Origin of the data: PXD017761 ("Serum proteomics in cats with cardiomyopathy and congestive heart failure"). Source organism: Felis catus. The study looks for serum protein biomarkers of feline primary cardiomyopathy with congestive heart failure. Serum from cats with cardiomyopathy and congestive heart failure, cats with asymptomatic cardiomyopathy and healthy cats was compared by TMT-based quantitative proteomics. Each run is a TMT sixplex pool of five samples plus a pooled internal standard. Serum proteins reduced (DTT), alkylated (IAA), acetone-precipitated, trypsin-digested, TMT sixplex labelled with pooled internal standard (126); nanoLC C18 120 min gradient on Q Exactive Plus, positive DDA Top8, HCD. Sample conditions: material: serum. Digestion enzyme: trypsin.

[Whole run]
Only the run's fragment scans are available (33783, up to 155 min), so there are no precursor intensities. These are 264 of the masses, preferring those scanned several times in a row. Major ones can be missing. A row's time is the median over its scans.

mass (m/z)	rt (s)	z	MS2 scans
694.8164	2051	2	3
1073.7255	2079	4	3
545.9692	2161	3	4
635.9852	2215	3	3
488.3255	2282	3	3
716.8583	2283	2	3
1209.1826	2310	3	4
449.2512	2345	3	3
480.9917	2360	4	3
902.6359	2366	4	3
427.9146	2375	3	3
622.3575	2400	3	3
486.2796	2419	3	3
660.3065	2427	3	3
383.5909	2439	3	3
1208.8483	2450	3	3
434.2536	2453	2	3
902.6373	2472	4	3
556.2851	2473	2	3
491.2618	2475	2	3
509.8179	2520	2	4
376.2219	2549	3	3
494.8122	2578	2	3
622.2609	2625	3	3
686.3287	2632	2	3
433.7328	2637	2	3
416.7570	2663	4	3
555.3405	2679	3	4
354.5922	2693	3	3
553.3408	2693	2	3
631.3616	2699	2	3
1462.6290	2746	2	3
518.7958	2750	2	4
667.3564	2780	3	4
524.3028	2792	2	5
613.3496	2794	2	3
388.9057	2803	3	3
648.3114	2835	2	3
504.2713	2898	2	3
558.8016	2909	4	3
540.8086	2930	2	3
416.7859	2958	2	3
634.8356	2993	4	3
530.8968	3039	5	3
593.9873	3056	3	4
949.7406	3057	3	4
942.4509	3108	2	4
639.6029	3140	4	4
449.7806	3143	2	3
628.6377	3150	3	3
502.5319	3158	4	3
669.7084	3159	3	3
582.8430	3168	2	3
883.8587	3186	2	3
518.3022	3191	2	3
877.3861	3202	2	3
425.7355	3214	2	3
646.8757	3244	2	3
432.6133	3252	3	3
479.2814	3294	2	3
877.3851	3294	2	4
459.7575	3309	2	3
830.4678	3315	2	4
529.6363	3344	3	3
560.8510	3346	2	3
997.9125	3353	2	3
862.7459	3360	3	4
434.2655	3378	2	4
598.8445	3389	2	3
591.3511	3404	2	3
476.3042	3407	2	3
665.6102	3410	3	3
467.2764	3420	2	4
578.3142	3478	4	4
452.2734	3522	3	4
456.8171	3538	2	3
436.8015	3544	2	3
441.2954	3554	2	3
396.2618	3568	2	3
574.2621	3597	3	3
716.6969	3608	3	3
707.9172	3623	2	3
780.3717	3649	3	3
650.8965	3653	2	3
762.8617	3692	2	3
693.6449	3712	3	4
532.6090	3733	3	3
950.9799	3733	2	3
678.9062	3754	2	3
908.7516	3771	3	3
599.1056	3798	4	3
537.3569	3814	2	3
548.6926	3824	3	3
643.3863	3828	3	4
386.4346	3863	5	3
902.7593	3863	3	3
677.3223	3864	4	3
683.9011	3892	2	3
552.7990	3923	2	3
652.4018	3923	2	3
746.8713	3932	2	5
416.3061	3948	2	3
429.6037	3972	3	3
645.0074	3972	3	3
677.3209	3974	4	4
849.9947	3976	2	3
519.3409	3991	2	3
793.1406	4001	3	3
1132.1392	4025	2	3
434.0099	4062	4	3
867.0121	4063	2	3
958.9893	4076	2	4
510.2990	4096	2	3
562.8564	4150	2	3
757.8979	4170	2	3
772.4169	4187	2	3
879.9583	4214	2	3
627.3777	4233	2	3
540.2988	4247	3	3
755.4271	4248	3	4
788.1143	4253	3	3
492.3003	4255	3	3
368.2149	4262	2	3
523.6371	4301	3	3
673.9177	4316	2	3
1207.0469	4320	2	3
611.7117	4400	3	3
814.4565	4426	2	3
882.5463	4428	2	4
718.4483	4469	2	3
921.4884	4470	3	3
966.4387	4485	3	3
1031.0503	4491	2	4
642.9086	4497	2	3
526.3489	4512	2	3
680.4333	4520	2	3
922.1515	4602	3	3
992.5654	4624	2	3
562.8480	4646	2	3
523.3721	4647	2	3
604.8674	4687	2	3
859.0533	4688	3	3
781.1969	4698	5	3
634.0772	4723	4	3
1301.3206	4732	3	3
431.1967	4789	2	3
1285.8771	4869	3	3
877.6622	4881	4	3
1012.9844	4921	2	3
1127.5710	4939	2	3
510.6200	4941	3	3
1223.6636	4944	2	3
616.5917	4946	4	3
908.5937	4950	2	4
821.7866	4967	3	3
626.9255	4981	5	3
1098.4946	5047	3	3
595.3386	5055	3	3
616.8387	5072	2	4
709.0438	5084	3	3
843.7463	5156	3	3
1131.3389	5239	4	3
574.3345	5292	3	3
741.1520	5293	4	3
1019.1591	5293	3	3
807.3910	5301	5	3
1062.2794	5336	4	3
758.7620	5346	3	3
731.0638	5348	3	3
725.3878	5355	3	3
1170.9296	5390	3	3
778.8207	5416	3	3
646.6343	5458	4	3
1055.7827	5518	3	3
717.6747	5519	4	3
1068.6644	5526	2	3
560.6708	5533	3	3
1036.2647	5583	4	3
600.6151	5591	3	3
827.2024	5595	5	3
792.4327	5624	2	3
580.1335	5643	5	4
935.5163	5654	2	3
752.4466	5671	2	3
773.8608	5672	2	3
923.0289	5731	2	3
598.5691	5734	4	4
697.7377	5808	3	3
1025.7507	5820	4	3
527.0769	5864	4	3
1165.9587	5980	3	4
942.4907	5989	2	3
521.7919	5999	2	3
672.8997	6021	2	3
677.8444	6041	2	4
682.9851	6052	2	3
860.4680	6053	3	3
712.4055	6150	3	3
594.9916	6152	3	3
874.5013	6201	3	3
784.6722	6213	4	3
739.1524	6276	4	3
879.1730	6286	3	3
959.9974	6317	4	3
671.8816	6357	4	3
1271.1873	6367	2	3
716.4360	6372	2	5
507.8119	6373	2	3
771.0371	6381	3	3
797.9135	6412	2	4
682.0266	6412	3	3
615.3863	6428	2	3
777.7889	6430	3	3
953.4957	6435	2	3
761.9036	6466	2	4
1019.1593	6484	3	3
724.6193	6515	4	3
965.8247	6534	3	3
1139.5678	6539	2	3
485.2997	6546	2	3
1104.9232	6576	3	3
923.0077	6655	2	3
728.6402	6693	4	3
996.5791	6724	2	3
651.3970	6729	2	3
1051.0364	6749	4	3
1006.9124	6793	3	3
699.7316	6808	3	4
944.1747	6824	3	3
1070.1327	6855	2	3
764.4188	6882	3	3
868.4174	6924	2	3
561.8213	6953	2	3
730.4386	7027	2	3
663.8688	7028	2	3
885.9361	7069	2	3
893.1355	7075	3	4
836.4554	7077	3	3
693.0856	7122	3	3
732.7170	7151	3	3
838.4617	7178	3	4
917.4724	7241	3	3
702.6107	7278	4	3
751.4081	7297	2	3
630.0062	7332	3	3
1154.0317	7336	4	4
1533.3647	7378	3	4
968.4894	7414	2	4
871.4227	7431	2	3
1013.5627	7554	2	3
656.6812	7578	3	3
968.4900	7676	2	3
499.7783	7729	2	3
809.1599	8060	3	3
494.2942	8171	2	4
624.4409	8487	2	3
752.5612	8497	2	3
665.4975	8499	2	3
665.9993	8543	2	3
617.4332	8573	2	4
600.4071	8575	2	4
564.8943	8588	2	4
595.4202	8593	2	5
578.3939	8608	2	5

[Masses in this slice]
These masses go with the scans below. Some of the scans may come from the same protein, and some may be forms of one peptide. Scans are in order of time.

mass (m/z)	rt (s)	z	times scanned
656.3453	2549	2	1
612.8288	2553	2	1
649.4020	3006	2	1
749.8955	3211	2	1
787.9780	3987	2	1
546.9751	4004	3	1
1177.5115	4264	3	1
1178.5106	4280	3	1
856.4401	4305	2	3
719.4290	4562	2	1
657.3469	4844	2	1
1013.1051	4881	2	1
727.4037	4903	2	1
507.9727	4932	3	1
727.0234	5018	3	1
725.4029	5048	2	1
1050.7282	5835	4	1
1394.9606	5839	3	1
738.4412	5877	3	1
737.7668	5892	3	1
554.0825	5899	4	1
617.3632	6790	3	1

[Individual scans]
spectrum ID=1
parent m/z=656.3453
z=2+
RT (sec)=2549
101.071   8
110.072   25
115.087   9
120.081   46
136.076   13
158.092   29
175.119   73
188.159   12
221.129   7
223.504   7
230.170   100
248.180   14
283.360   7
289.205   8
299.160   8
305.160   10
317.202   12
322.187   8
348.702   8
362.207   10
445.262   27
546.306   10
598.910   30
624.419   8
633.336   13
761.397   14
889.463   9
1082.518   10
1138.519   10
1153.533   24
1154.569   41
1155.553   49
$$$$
Proposed sequence: [TMT6plex]-SQTSQQTFR, probability 99%
Ions assigned:
230.170: intact tag
175.119: y1
120.081: imm F
158.092: y1-NH3
445.262: b2
761.397: b5
633.336: b4
317.202: b1
305.160: y2-NH3
546.306: b3
889.463: b6
322.187: y2
101.071: imm Q
289.205: a1

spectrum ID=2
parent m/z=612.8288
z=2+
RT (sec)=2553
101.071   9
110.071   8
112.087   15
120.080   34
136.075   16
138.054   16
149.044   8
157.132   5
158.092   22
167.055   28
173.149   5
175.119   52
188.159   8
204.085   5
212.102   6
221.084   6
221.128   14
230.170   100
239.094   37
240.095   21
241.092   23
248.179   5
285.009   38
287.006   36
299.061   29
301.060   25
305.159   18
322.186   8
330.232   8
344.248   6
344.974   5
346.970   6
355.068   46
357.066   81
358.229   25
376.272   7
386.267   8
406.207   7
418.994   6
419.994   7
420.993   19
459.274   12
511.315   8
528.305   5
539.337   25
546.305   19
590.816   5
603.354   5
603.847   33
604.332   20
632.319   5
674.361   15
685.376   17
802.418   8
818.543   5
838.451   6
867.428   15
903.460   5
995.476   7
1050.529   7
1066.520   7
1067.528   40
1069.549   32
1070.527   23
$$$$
Compared with scan 1, the neutral mass is about 87.03 Da lighter. The peaks in common include scan 1's y1 and y2. Moved by the same mass: scan 1's b2 to 358.229 (b1 here), b3 to 459.274 (b2 here), b4 to 546.305 (b3 here), b5 to 674.361 (b4 here), b6 to 802.418 (b5 here).
Proposed sequence: [TMT6plex]-QTSQQTFR, probability 99%
Ions assigned:
230.170: intact tag
175.119: y1
120.080: imm F
358.229: b1
158.092: y1-NH3
546.305: b3
305.159: y2-NH3
674.361: b4
112.087: imm R-NH3
867.428: y7
459.274: b2
101.071: imm Q
802.418: b5
330.232: a1
322.186: y2
406.207: y3-NH3
1050.529: b7
528.305: b3-H2O
903.460: b6

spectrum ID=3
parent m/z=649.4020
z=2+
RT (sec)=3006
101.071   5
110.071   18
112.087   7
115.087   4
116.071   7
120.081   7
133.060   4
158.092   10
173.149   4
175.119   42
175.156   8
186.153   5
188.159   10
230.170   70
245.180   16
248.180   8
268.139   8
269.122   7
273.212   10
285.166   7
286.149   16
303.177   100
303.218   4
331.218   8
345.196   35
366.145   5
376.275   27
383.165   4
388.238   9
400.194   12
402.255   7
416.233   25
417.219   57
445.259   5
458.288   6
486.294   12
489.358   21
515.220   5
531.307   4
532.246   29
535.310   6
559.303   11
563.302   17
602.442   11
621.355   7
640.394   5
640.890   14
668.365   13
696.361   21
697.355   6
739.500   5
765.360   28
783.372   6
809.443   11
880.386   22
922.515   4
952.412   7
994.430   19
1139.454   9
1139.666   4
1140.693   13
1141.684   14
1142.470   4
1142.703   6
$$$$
Proposed sequence: [TMT6plex]-TNNHILK[TMT6plex], probability 99%
Ions assigned:
230.170: intact tag
376.275: y1
489.358: y2
696.361: b4
110.071: imm H
640.890: precursor-NH3 2+
668.365: a4
559.303: b3
809.443: b5
602.442: y3
331.218: b1
445.259: b2
739.500: y4
640.394: precursor-H2O 2+
531.307: a3
303.218: a1

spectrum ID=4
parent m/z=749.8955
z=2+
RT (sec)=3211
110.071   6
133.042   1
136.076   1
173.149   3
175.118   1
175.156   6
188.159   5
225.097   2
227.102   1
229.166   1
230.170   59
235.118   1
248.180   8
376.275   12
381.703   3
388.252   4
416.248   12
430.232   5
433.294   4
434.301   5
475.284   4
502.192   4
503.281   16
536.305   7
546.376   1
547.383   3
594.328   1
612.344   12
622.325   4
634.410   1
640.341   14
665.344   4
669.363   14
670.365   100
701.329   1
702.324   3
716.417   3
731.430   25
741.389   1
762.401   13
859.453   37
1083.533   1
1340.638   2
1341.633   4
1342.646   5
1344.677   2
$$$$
Proposed sequence: [TMT6plex]-WSHPPEC[Carbamidomethyl]K[TMT6plex], probability 99%
Ions assigned:
230.170: intact tag
859.453: y5
503.281: b2
640.341: b3
762.401: y4
376.275: y1
612.344: a3
416.248: b1
536.305: y2
110.071: imm H
430.232: y5 2+
622.325: b3-H2O
475.284: a2
665.344: y3
388.252: a1
381.703: y4 2+
741.389: precursor-NH3 2+
133.042: imm C(cam)
1083.533: y7

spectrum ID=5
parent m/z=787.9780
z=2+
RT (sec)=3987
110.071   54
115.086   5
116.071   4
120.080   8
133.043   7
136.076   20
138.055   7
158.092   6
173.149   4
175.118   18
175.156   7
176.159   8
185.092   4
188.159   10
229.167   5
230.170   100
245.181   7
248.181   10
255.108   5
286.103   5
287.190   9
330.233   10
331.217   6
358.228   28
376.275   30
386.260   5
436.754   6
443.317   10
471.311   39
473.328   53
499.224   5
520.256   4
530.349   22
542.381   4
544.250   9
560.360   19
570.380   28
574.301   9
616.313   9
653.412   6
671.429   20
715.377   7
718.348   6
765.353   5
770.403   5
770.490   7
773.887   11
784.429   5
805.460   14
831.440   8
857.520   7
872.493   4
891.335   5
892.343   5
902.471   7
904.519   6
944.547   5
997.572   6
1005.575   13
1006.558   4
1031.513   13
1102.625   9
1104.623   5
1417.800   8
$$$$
Proposed sequence: [TMT6plex]-GALVTVSSASPK[TMT6plex], probability 99%
Ions assigned:
230.170: intact tag
473.328: y2
471.311: b3
376.275: y1
358.228: b2
570.380: b4
671.429: b5
560.360: y3
805.460: y6
1005.575: y8
330.233: a2
443.317: a3
287.190: b1
1102.625: b10
770.490: b6
857.520: b7
904.519: y7
653.412: b5-H2O
944.547: b8
542.381: a4
185.092: SP internal

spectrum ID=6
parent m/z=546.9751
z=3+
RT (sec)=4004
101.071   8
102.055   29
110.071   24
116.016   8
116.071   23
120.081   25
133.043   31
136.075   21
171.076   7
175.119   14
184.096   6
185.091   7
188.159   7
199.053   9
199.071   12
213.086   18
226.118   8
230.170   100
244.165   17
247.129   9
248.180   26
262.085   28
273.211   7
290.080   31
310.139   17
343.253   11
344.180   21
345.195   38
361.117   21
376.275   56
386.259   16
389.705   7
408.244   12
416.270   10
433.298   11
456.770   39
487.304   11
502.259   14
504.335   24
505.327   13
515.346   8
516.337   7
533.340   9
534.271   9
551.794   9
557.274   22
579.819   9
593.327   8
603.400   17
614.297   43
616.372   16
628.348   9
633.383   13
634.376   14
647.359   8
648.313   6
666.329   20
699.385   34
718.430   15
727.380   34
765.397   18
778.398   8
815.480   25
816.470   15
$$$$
Proposed sequence: [TMT6plex]-DPN[Deamidated]GLPPDVQK[TMT6plex], probability 98%
Ions assigned:
230.170: intact tag
376.275: y1
614.297: b4
456.770: y6 2+
345.195: b1
699.385: a5
727.380: b5
815.480: y5
504.335: y2
557.274: b3
603.400: y3
310.139: PPD internal
718.430: y4
408.244: y5 2+
487.304: y2-NH3
101.071: imm Q

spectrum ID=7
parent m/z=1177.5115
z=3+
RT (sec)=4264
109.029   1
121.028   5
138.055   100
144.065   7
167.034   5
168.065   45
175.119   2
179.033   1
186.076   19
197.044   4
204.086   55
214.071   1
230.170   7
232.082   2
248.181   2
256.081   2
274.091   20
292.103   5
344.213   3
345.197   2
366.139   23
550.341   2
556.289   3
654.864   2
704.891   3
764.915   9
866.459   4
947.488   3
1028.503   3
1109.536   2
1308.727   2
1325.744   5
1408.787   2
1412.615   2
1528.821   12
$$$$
Proposed sequence: [TMT6plex]-DFVN[Glycan:HexNAc4Hex5NeuAc2]ASSK[TMT6plex], probability 90%
Ions assigned:
138.055: HexNAc fragment
204.086: HexNAc
168.065: HexNAc-2H2O
366.139: HexHexNAc
274.091: NeuAc-H2O
186.076: HexNAc-H2O
1528.821: Y1
764.915: Y1 2+
230.170: intact tag
144.065: HexNAc fragment
292.103: NeuAc
1325.744: Y0
866.459: Y2 2+
1028.503: Y4 2+
947.488: Y3 2+
345.197: b1
1109.536: Y5 2+
550.341: y3

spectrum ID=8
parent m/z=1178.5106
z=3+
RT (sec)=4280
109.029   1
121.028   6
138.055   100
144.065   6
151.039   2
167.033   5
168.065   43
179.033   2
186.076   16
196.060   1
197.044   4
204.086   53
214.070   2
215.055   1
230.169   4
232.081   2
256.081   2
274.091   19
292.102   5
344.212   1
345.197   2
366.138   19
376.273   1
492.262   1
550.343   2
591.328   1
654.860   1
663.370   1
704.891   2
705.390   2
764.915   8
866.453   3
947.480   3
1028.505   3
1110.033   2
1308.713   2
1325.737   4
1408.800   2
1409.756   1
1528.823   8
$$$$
Proposed sequence: [TMT6plex]-DFVNASSK[TMT6plex], glycosylated (about 2206 Da of glycan, composition uncertain), taking the precursor as the M+2 isotope peak, probability 90%
Ions assigned:
138.055: HexNAc fragment
204.086: HexNAc
168.065: HexNAc-2H2O
274.091: NeuAc-H2O
366.138: HexHexNAc
186.076: HexNAc-H2O
1528.823: Y1
764.915: Y1 2+
144.065: HexNAc fragment
292.102: NeuAc
230.169: intact tag
1325.737: Y0
866.453: Y2 2+
1028.505: Y4 2+
947.480: Y3 2+
705.390: b4
550.343: y3
345.197: b1
376.273: y1
591.328: b3
492.262: b2
663.370: Y0 2+

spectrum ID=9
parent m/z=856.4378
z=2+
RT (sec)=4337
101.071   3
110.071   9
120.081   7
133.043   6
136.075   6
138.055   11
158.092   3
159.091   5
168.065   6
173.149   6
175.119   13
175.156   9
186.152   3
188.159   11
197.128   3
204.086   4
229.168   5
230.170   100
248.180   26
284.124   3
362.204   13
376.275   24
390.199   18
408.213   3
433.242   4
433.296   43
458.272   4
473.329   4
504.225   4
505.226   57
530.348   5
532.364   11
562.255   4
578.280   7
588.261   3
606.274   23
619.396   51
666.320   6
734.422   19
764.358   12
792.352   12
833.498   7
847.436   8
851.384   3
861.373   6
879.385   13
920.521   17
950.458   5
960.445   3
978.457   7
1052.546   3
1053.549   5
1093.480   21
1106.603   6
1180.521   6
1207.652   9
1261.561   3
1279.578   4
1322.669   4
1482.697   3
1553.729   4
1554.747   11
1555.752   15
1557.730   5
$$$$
Proposed sequence: unassigned

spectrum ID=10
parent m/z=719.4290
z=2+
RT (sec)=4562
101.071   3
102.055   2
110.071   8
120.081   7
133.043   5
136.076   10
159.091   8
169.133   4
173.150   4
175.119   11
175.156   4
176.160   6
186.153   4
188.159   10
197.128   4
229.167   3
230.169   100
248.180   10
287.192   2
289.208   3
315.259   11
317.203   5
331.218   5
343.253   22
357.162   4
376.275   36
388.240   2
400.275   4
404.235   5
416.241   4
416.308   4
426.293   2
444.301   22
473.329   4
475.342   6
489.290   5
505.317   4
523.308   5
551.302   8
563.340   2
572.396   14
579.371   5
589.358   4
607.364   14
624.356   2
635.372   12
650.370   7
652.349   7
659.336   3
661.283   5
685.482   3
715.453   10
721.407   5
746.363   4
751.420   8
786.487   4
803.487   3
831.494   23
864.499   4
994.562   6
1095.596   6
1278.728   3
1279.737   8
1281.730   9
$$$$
Proposed sequence: [TMT6plex]-LTYPVC[Carbamidomethyl]VK[TMT6plex], probability 99%
Ions assigned:
230.169: intact tag
376.275: y1
831.494: y5
444.301: b2
343.253: b1
607.364: b3
635.372: y3
315.259: a1
136.076: imm Y
1095.596: y7
475.342: y2
994.562: y6
579.371: a3
133.043: imm C(cam)
416.308: a2
589.358: b3-H2O
803.487: b5
426.293: b2-H2O

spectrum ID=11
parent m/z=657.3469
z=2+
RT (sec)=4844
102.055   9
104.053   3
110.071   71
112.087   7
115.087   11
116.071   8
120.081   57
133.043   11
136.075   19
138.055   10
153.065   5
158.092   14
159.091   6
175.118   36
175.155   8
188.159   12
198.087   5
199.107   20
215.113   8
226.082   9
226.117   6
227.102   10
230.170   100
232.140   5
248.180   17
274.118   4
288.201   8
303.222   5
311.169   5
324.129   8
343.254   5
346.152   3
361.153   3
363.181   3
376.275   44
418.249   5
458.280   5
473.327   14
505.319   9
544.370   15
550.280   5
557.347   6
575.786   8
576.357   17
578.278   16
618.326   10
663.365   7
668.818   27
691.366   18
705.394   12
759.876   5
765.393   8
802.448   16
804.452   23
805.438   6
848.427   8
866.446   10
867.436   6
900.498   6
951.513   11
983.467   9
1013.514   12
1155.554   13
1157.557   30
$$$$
Proposed sequence: [TMT6plex]-TSC[Carbamidomethyl]LLFMGR, probability 99%
Ions assigned:
230.170: intact tag
120.081: imm F
175.118: y1
804.452: b5
691.366: b4
578.278: b3
158.092: y1-NH3
951.513: b6
133.043: imm C(cam)
983.467: y8
215.113: y2-NH3
112.087: imm R-NH3
663.365: a4
418.249: b2
303.222: a1
550.280: a3
232.140: y2
104.053: imm M
361.153: SC[Carbamidomethyl]L internal
346.152: y3-NH3
363.181: y3

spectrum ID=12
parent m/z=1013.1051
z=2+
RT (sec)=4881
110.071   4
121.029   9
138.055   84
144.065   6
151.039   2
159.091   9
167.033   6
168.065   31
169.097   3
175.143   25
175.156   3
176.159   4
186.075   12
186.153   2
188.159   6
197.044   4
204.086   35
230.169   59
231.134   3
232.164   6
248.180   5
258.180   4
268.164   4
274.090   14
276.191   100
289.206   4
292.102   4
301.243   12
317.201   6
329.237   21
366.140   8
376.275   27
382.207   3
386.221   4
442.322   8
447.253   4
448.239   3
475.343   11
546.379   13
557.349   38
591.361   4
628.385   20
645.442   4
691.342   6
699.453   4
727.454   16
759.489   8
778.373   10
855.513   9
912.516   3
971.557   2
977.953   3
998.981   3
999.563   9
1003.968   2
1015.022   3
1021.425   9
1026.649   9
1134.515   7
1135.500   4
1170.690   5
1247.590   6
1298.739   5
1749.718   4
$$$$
Proposed sequence: [TMT6plex]-VLDAVQGSPAVNVAVK[TMT6plex], probability 99%
Ions assigned:
230.169: intact tag
557.349: b3
376.275: y1
329.237: b1
628.385: b4
727.454: b5
546.379: y3
301.243: a1
475.343: y2
1026.649: y8
999.563: b8
855.513: b6
442.322: b2
759.489: y5
268.164: PAV internal
645.442: y4
382.207: PAVN internal

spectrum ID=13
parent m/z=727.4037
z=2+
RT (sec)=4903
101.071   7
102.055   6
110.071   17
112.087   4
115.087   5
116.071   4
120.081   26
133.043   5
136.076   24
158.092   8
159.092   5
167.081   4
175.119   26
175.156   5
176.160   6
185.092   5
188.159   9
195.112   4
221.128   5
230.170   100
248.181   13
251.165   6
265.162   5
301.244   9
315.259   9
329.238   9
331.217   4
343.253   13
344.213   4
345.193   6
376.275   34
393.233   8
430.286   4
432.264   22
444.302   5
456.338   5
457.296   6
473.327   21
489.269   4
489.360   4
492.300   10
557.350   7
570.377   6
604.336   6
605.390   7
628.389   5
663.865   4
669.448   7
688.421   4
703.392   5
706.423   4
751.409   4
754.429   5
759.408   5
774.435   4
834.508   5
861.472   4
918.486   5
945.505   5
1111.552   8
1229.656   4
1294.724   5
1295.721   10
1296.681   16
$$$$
Proposed sequence: [TMT6plex]-LTC[Carbamidomethyl]VASGLTFR, probability 75%
Ions assigned:
230.170: intact tag
175.119: y1
120.081: imm F
343.253: b1
315.259: a1
158.092: y1-NH3
1111.552: y10
604.336: b3
133.043: imm C(cam)
703.392: b4
918.486: b7
444.302: b2
774.435: b5
861.472: b6
112.087: imm R-NH3
751.409: y7

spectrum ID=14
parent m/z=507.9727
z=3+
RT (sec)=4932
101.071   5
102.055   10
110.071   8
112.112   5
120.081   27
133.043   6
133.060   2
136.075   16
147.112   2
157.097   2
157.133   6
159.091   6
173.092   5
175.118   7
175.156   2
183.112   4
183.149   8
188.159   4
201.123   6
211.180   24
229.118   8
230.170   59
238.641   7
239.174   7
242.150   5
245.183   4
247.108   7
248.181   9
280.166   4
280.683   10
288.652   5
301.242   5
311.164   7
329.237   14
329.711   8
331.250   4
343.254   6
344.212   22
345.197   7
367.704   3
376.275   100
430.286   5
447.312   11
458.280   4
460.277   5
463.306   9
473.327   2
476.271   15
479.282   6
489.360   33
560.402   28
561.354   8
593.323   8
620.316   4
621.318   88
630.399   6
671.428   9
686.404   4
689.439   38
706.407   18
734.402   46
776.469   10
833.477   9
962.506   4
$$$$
Proposed sequence: [TMT6plex]-NYNLVEALK[TMT6plex], probability 99%
Ions assigned:
376.275: y1
621.318: b3
230.170: intact tag
734.402: b4
689.439: y4
489.360: y2
344.212: b1
706.407: a4
136.075: imm Y
102.055: imm E
833.477: b5
671.428: y4-H2O
593.323: a3
229.118: VE internal
479.282: a2
201.123: VE-CO internal
245.183: y2 2+
962.506: b6

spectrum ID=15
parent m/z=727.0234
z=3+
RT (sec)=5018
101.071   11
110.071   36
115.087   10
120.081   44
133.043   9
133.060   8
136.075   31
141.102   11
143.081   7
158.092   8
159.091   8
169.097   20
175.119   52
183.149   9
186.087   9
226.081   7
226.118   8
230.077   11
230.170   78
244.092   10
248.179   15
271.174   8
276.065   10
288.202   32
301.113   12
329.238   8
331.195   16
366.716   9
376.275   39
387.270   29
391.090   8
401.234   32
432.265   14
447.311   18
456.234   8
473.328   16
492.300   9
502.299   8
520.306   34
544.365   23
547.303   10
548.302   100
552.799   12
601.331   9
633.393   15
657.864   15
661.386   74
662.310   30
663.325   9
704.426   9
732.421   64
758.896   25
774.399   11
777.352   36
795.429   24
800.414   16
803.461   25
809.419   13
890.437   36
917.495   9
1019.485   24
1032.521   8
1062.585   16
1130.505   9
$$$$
Proposed sequence: [TMT6plex]-GNFLAANDQELDC[Carbamidomethyl]DVLR, probability 99%
Ions assigned:
548.302: b3
230.170: intact tag
661.386: b4
732.421: b5
175.119: y1
120.081: imm F
777.352: y6
890.437: y7
520.306: a3
288.202: y2
401.234: b2
387.270: y3
803.461: b6
1019.485: y8
633.393: a4
301.113: AND internal
101.071: imm Q
230.077: ND internal
244.092: DQ internal
276.065: DC[Carbamidomethyl] internal
115.087: AA-CO internal
186.087: AN internal
133.043: imm C(cam)
1130.505: y9-NH3
917.495: b7
704.426: a5
158.092: y1-NH3
391.090: DC[Carbamidomethyl]D internal
502.299: y4
1032.521: b8
271.174: y2-NH3
143.081: AA internal

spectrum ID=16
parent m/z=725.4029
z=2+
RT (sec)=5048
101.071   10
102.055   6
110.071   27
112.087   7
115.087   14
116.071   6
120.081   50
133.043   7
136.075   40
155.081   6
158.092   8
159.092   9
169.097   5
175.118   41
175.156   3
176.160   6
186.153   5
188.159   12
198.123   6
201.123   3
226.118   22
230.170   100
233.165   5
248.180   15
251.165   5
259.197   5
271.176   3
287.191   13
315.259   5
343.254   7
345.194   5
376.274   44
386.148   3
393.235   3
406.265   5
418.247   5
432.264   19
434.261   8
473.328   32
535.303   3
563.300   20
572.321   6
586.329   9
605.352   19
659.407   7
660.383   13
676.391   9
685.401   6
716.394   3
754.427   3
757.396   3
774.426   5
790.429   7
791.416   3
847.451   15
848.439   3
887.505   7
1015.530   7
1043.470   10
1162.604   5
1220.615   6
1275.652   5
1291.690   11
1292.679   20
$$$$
Proposed sequence: [TMT6plex]-GFEINGPAFIR, probability 99%
Ions assigned:
230.170: intact tag
120.081: imm F
175.118: y1
226.118: GPA internal
563.300: b3
847.451: b6
287.191: b1
660.383: y6
676.391: b4
586.329: y5-NH3
434.261: b2
158.092: y1-NH3
887.505: y8
112.087: imm R-NH3
790.429: b5
1015.530: b8
102.055: imm E
418.247: y3-NH3
1162.604: b9
406.265: a2
774.426: y7
259.197: a1
271.176: y2-NH3
535.303: a3
716.394: precursor-H2O 2+
757.396: y7-NH3

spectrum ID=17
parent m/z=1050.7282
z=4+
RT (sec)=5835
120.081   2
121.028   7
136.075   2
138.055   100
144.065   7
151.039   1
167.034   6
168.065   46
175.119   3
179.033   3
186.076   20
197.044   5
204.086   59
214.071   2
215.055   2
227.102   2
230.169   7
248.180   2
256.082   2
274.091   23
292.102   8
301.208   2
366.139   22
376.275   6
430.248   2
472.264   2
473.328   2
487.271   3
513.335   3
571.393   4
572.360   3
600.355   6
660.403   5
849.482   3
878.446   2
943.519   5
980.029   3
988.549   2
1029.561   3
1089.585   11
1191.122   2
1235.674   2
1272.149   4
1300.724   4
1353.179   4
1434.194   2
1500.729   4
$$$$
Proposed sequence: [TMT6plex]-NLSMPLFPADFHK[TMT6plex] carrying about 2223 Da of N-glycan of unsettled composition, taking the precursor as the M+2 isotope peak, probability 90%
Ions assigned:
138.055: HexNAc fragment
204.086: HexNAc
168.065: HexNAc-2H2O
366.139: HexHexNAc
186.076: HexNAc-H2O
1089.585: Y1 2+
230.169: intact tag
144.065: HexNAc fragment
376.275: y1
943.519: y6
660.403: y3
1300.724: y9
1353.179: Y4 2+
1272.149: Y3 2+
513.335: y2
120.081: imm F
1191.122: Y2 2+
1434.194: Y5 2+
472.264: y6 2+

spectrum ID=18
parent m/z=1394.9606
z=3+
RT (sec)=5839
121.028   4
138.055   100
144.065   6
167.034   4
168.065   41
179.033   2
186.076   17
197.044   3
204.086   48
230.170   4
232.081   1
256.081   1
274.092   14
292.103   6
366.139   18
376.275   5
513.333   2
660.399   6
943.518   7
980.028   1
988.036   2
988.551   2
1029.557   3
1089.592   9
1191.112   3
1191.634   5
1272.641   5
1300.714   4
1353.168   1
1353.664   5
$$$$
Proposed sequence: [TMT6plex]-NLSMPLFPADFHK[TMT6plex] carrying about 2206 Da of N-glycan of unsettled composition, taking the precursor as the M+2 isotope peak, probability 90%
Ions assigned:
138.055: HexNAc fragment
204.086: HexNAc
168.065: HexNAc-2H2O
366.139: HexHexNAc
186.076: HexNAc-H2O
274.092: NeuAc-H2O
1089.592: Y1 2+
943.518: y6
292.103: NeuAc
660.399: y3
144.065: HexNAc fragment
376.275: y1
230.170: intact tag
1300.714: y9
513.333: y2
988.036: Y0 2+
1353.168: Y4 2+

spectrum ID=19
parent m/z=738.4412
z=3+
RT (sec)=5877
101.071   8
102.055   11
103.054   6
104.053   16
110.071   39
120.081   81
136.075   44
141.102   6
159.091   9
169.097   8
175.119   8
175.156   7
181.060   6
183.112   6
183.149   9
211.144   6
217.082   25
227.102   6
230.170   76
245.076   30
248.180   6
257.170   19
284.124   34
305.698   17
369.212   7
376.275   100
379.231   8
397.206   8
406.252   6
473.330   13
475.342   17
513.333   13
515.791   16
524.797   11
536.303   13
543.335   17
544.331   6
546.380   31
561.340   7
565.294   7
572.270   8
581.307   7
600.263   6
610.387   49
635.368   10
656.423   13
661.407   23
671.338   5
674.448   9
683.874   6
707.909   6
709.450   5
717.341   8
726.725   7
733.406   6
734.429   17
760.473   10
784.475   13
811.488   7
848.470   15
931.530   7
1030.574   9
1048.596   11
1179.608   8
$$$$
Proposed sequence: [TMT6plex]-LEYVGGISMLIVVPHK[TMT6plex], probability 99%
Ions assigned:
376.275: y1
230.170: intact tag
610.387: y3
136.075: imm Y
110.071: imm H
257.170: y2 2+
734.429: b4
305.698: y3 2+
104.053: imm M
848.470: b6
513.333: y2
1048.596: b8
102.055: imm E
635.368: b3
1030.574: b8-H2O
1179.608: b9
709.450: y4

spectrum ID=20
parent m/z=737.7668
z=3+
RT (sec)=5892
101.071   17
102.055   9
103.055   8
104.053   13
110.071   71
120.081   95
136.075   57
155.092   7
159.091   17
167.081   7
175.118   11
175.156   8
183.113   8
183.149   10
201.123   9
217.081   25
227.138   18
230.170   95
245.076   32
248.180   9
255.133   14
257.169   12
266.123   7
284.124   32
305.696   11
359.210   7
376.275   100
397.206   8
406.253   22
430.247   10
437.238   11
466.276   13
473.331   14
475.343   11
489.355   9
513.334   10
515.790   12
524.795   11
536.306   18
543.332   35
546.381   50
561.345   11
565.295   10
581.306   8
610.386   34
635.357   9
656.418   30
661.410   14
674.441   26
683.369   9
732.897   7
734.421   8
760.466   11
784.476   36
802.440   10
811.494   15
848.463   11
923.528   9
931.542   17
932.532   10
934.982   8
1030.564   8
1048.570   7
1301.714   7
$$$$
Proposed sequence: [TMT6plex]-EALIQFLEQVHQGIK[TMT6plex], probability 99%
Ions assigned:
376.275: y1
120.081: imm F
230.170: intact tag
110.071: imm H
546.381: y3
784.476: b5
543.332: b3
656.418: b4
674.441: y4
406.253: y5 2+
101.071: imm Q
931.542: b6
811.494: y5
430.247: b2
102.055: imm E
489.355: y2
359.210: b1
266.123: HQ internal
1301.714: b9
Probably co-isolated: [TMT6plex]-LEYVGGISMLIVVPHK[TMT6plex], 3+, precursor 738.44. Ions: y2 513.334, y3 610.386, b3 635.357, b4 734.421, b6 848.463

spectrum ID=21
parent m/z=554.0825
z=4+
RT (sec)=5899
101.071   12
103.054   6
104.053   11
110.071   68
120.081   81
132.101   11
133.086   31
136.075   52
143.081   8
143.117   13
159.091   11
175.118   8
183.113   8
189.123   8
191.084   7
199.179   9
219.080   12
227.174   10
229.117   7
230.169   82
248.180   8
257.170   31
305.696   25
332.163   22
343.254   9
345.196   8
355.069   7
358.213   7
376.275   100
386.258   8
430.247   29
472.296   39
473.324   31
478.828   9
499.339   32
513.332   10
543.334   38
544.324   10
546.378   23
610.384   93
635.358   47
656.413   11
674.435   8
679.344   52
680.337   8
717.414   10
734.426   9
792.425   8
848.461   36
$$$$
The same neutral mass as scan 19, at another charge and at about the same time. Shared peaks include scan 19's b3, b4, b6, y1, y2, y2 2+, y3 and y3 2+.
Proposed sequence: [TMT6plex]-LEYVGGISMLIVVPHK[TMT6plex], probability 99%
Ions assigned:
376.275: y1
610.384: y3
230.169: intact tag
110.071: imm H
136.075: imm Y
635.358: b3
472.296: b2
848.461: b6
257.170: y2 2+
305.696: y3 2+
332.163: ISM internal
219.080: SM internal
104.053: imm M
513.332: y2
227.174: LI internal
343.254: b1
734.426: b4
199.179: LI-CO internal
358.213: MLI internal
191.084: SM-CO internal

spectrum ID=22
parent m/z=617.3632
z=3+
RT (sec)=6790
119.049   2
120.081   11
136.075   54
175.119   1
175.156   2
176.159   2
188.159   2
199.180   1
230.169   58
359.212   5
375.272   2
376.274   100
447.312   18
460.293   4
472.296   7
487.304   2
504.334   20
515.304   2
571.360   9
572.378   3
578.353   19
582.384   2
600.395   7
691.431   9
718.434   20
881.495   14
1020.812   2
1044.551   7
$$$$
Proposed sequence: not identified

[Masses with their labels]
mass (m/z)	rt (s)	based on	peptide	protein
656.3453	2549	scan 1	[TMT6plex]-SQTSQQTFR	CFH
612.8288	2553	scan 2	[TMT6plex]-QTSQQTFR	CFH
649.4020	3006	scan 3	[TMT6plex]-TNNHILK[TMT6plex]	SERPIND1
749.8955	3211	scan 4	[TMT6plex]-WSHPPEC[Carbamidomethyl]K[TMT6plex]	CFH
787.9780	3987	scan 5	[TMT6plex]-GALVTVSSASPK[TMT6plex]	IgH variable region (A0A291NGU8)
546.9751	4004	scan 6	[TMT6plex]-DPN[Deamidated]GLPPDVQK[TMT6plex]	RBP4
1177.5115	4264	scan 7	[TMT6plex]-DFVN[Glycan:HexNAc4Hex5NeuAc2]ASSK[TMT6plex]	SERPIND1
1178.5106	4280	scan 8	[TMT6plex]-DFVNASSK[TMT6plex] carrying about 2206 Da of N-glycan of unsettled composition, taking the precursor as the M+2 isotope peak	SERPIND1
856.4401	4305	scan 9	not assigned	-
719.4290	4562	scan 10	[TMT6plex]-LTYPVC[Carbamidomethyl]VK[TMT6plex]	CFH
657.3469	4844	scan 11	[TMT6plex]-TSC[Carbamidomethyl]LLFMGR	SERPIND1
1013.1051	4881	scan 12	[TMT6plex]-VLDAVQGSPAVNVAVK[TMT6plex]	TTR
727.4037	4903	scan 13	[TMT6plex]-LTC[Carbamidomethyl]VASGLTFR (uncertain)	-
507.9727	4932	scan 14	[TMT6plex]-NYNLVEALK[TMT6plex]	SERPIND1
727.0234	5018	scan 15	[TMT6plex]-GNFLAANDQELDC[Carbamidomethyl]DVLR	SERPIND1
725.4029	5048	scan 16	[TMT6plex]-GFEINGPAFIR	CFH
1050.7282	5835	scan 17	[TMT6plex]-NLSMPLFPADFHK[TMT6plex] with an N-glycan of about 2223 Da, composition not settled, taking the precursor as the M+2 isotope peak	SERPIND1
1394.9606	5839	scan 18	[TMT6plex]-NLSMPLFPADFHK[TMT6plex] plus an N-glycan near 2206 Da; its composition is open, taking the precursor as the M+2 isotope peak	SERPIND1
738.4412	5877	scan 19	[TMT6plex]-LEYVGGISMLIVVPHK[TMT6plex]	SERPIND1
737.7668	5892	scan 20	[TMT6plex]-EALIQFLEQVHQGIK[TMT6plex]	ERLIN1
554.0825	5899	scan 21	[TMT6plex]-LEYVGGISMLIVVPHK[TMT6plex]	SERPIND1
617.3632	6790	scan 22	not assigned	-

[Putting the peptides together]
- Scans 1, 2, 4, 10 and 16: 5 peptides of Sushi domain-containing protein (CFH, A0ABI7ZF47). These scans cover residues 969-979, 985-992, 1155-1163 and 1171-1178 of its 1181 residues.
- Scans 3, 7, 8, 11, 14, 15, 17, 18, 19 and 21: 7 peptides of Serpin domain-containing protein (SERPIND1, A0ABI8AET7). These scans cover residues 48-60, 182-189, 259-265, 327-359, 399-407 and 481-489 of its 496 residues.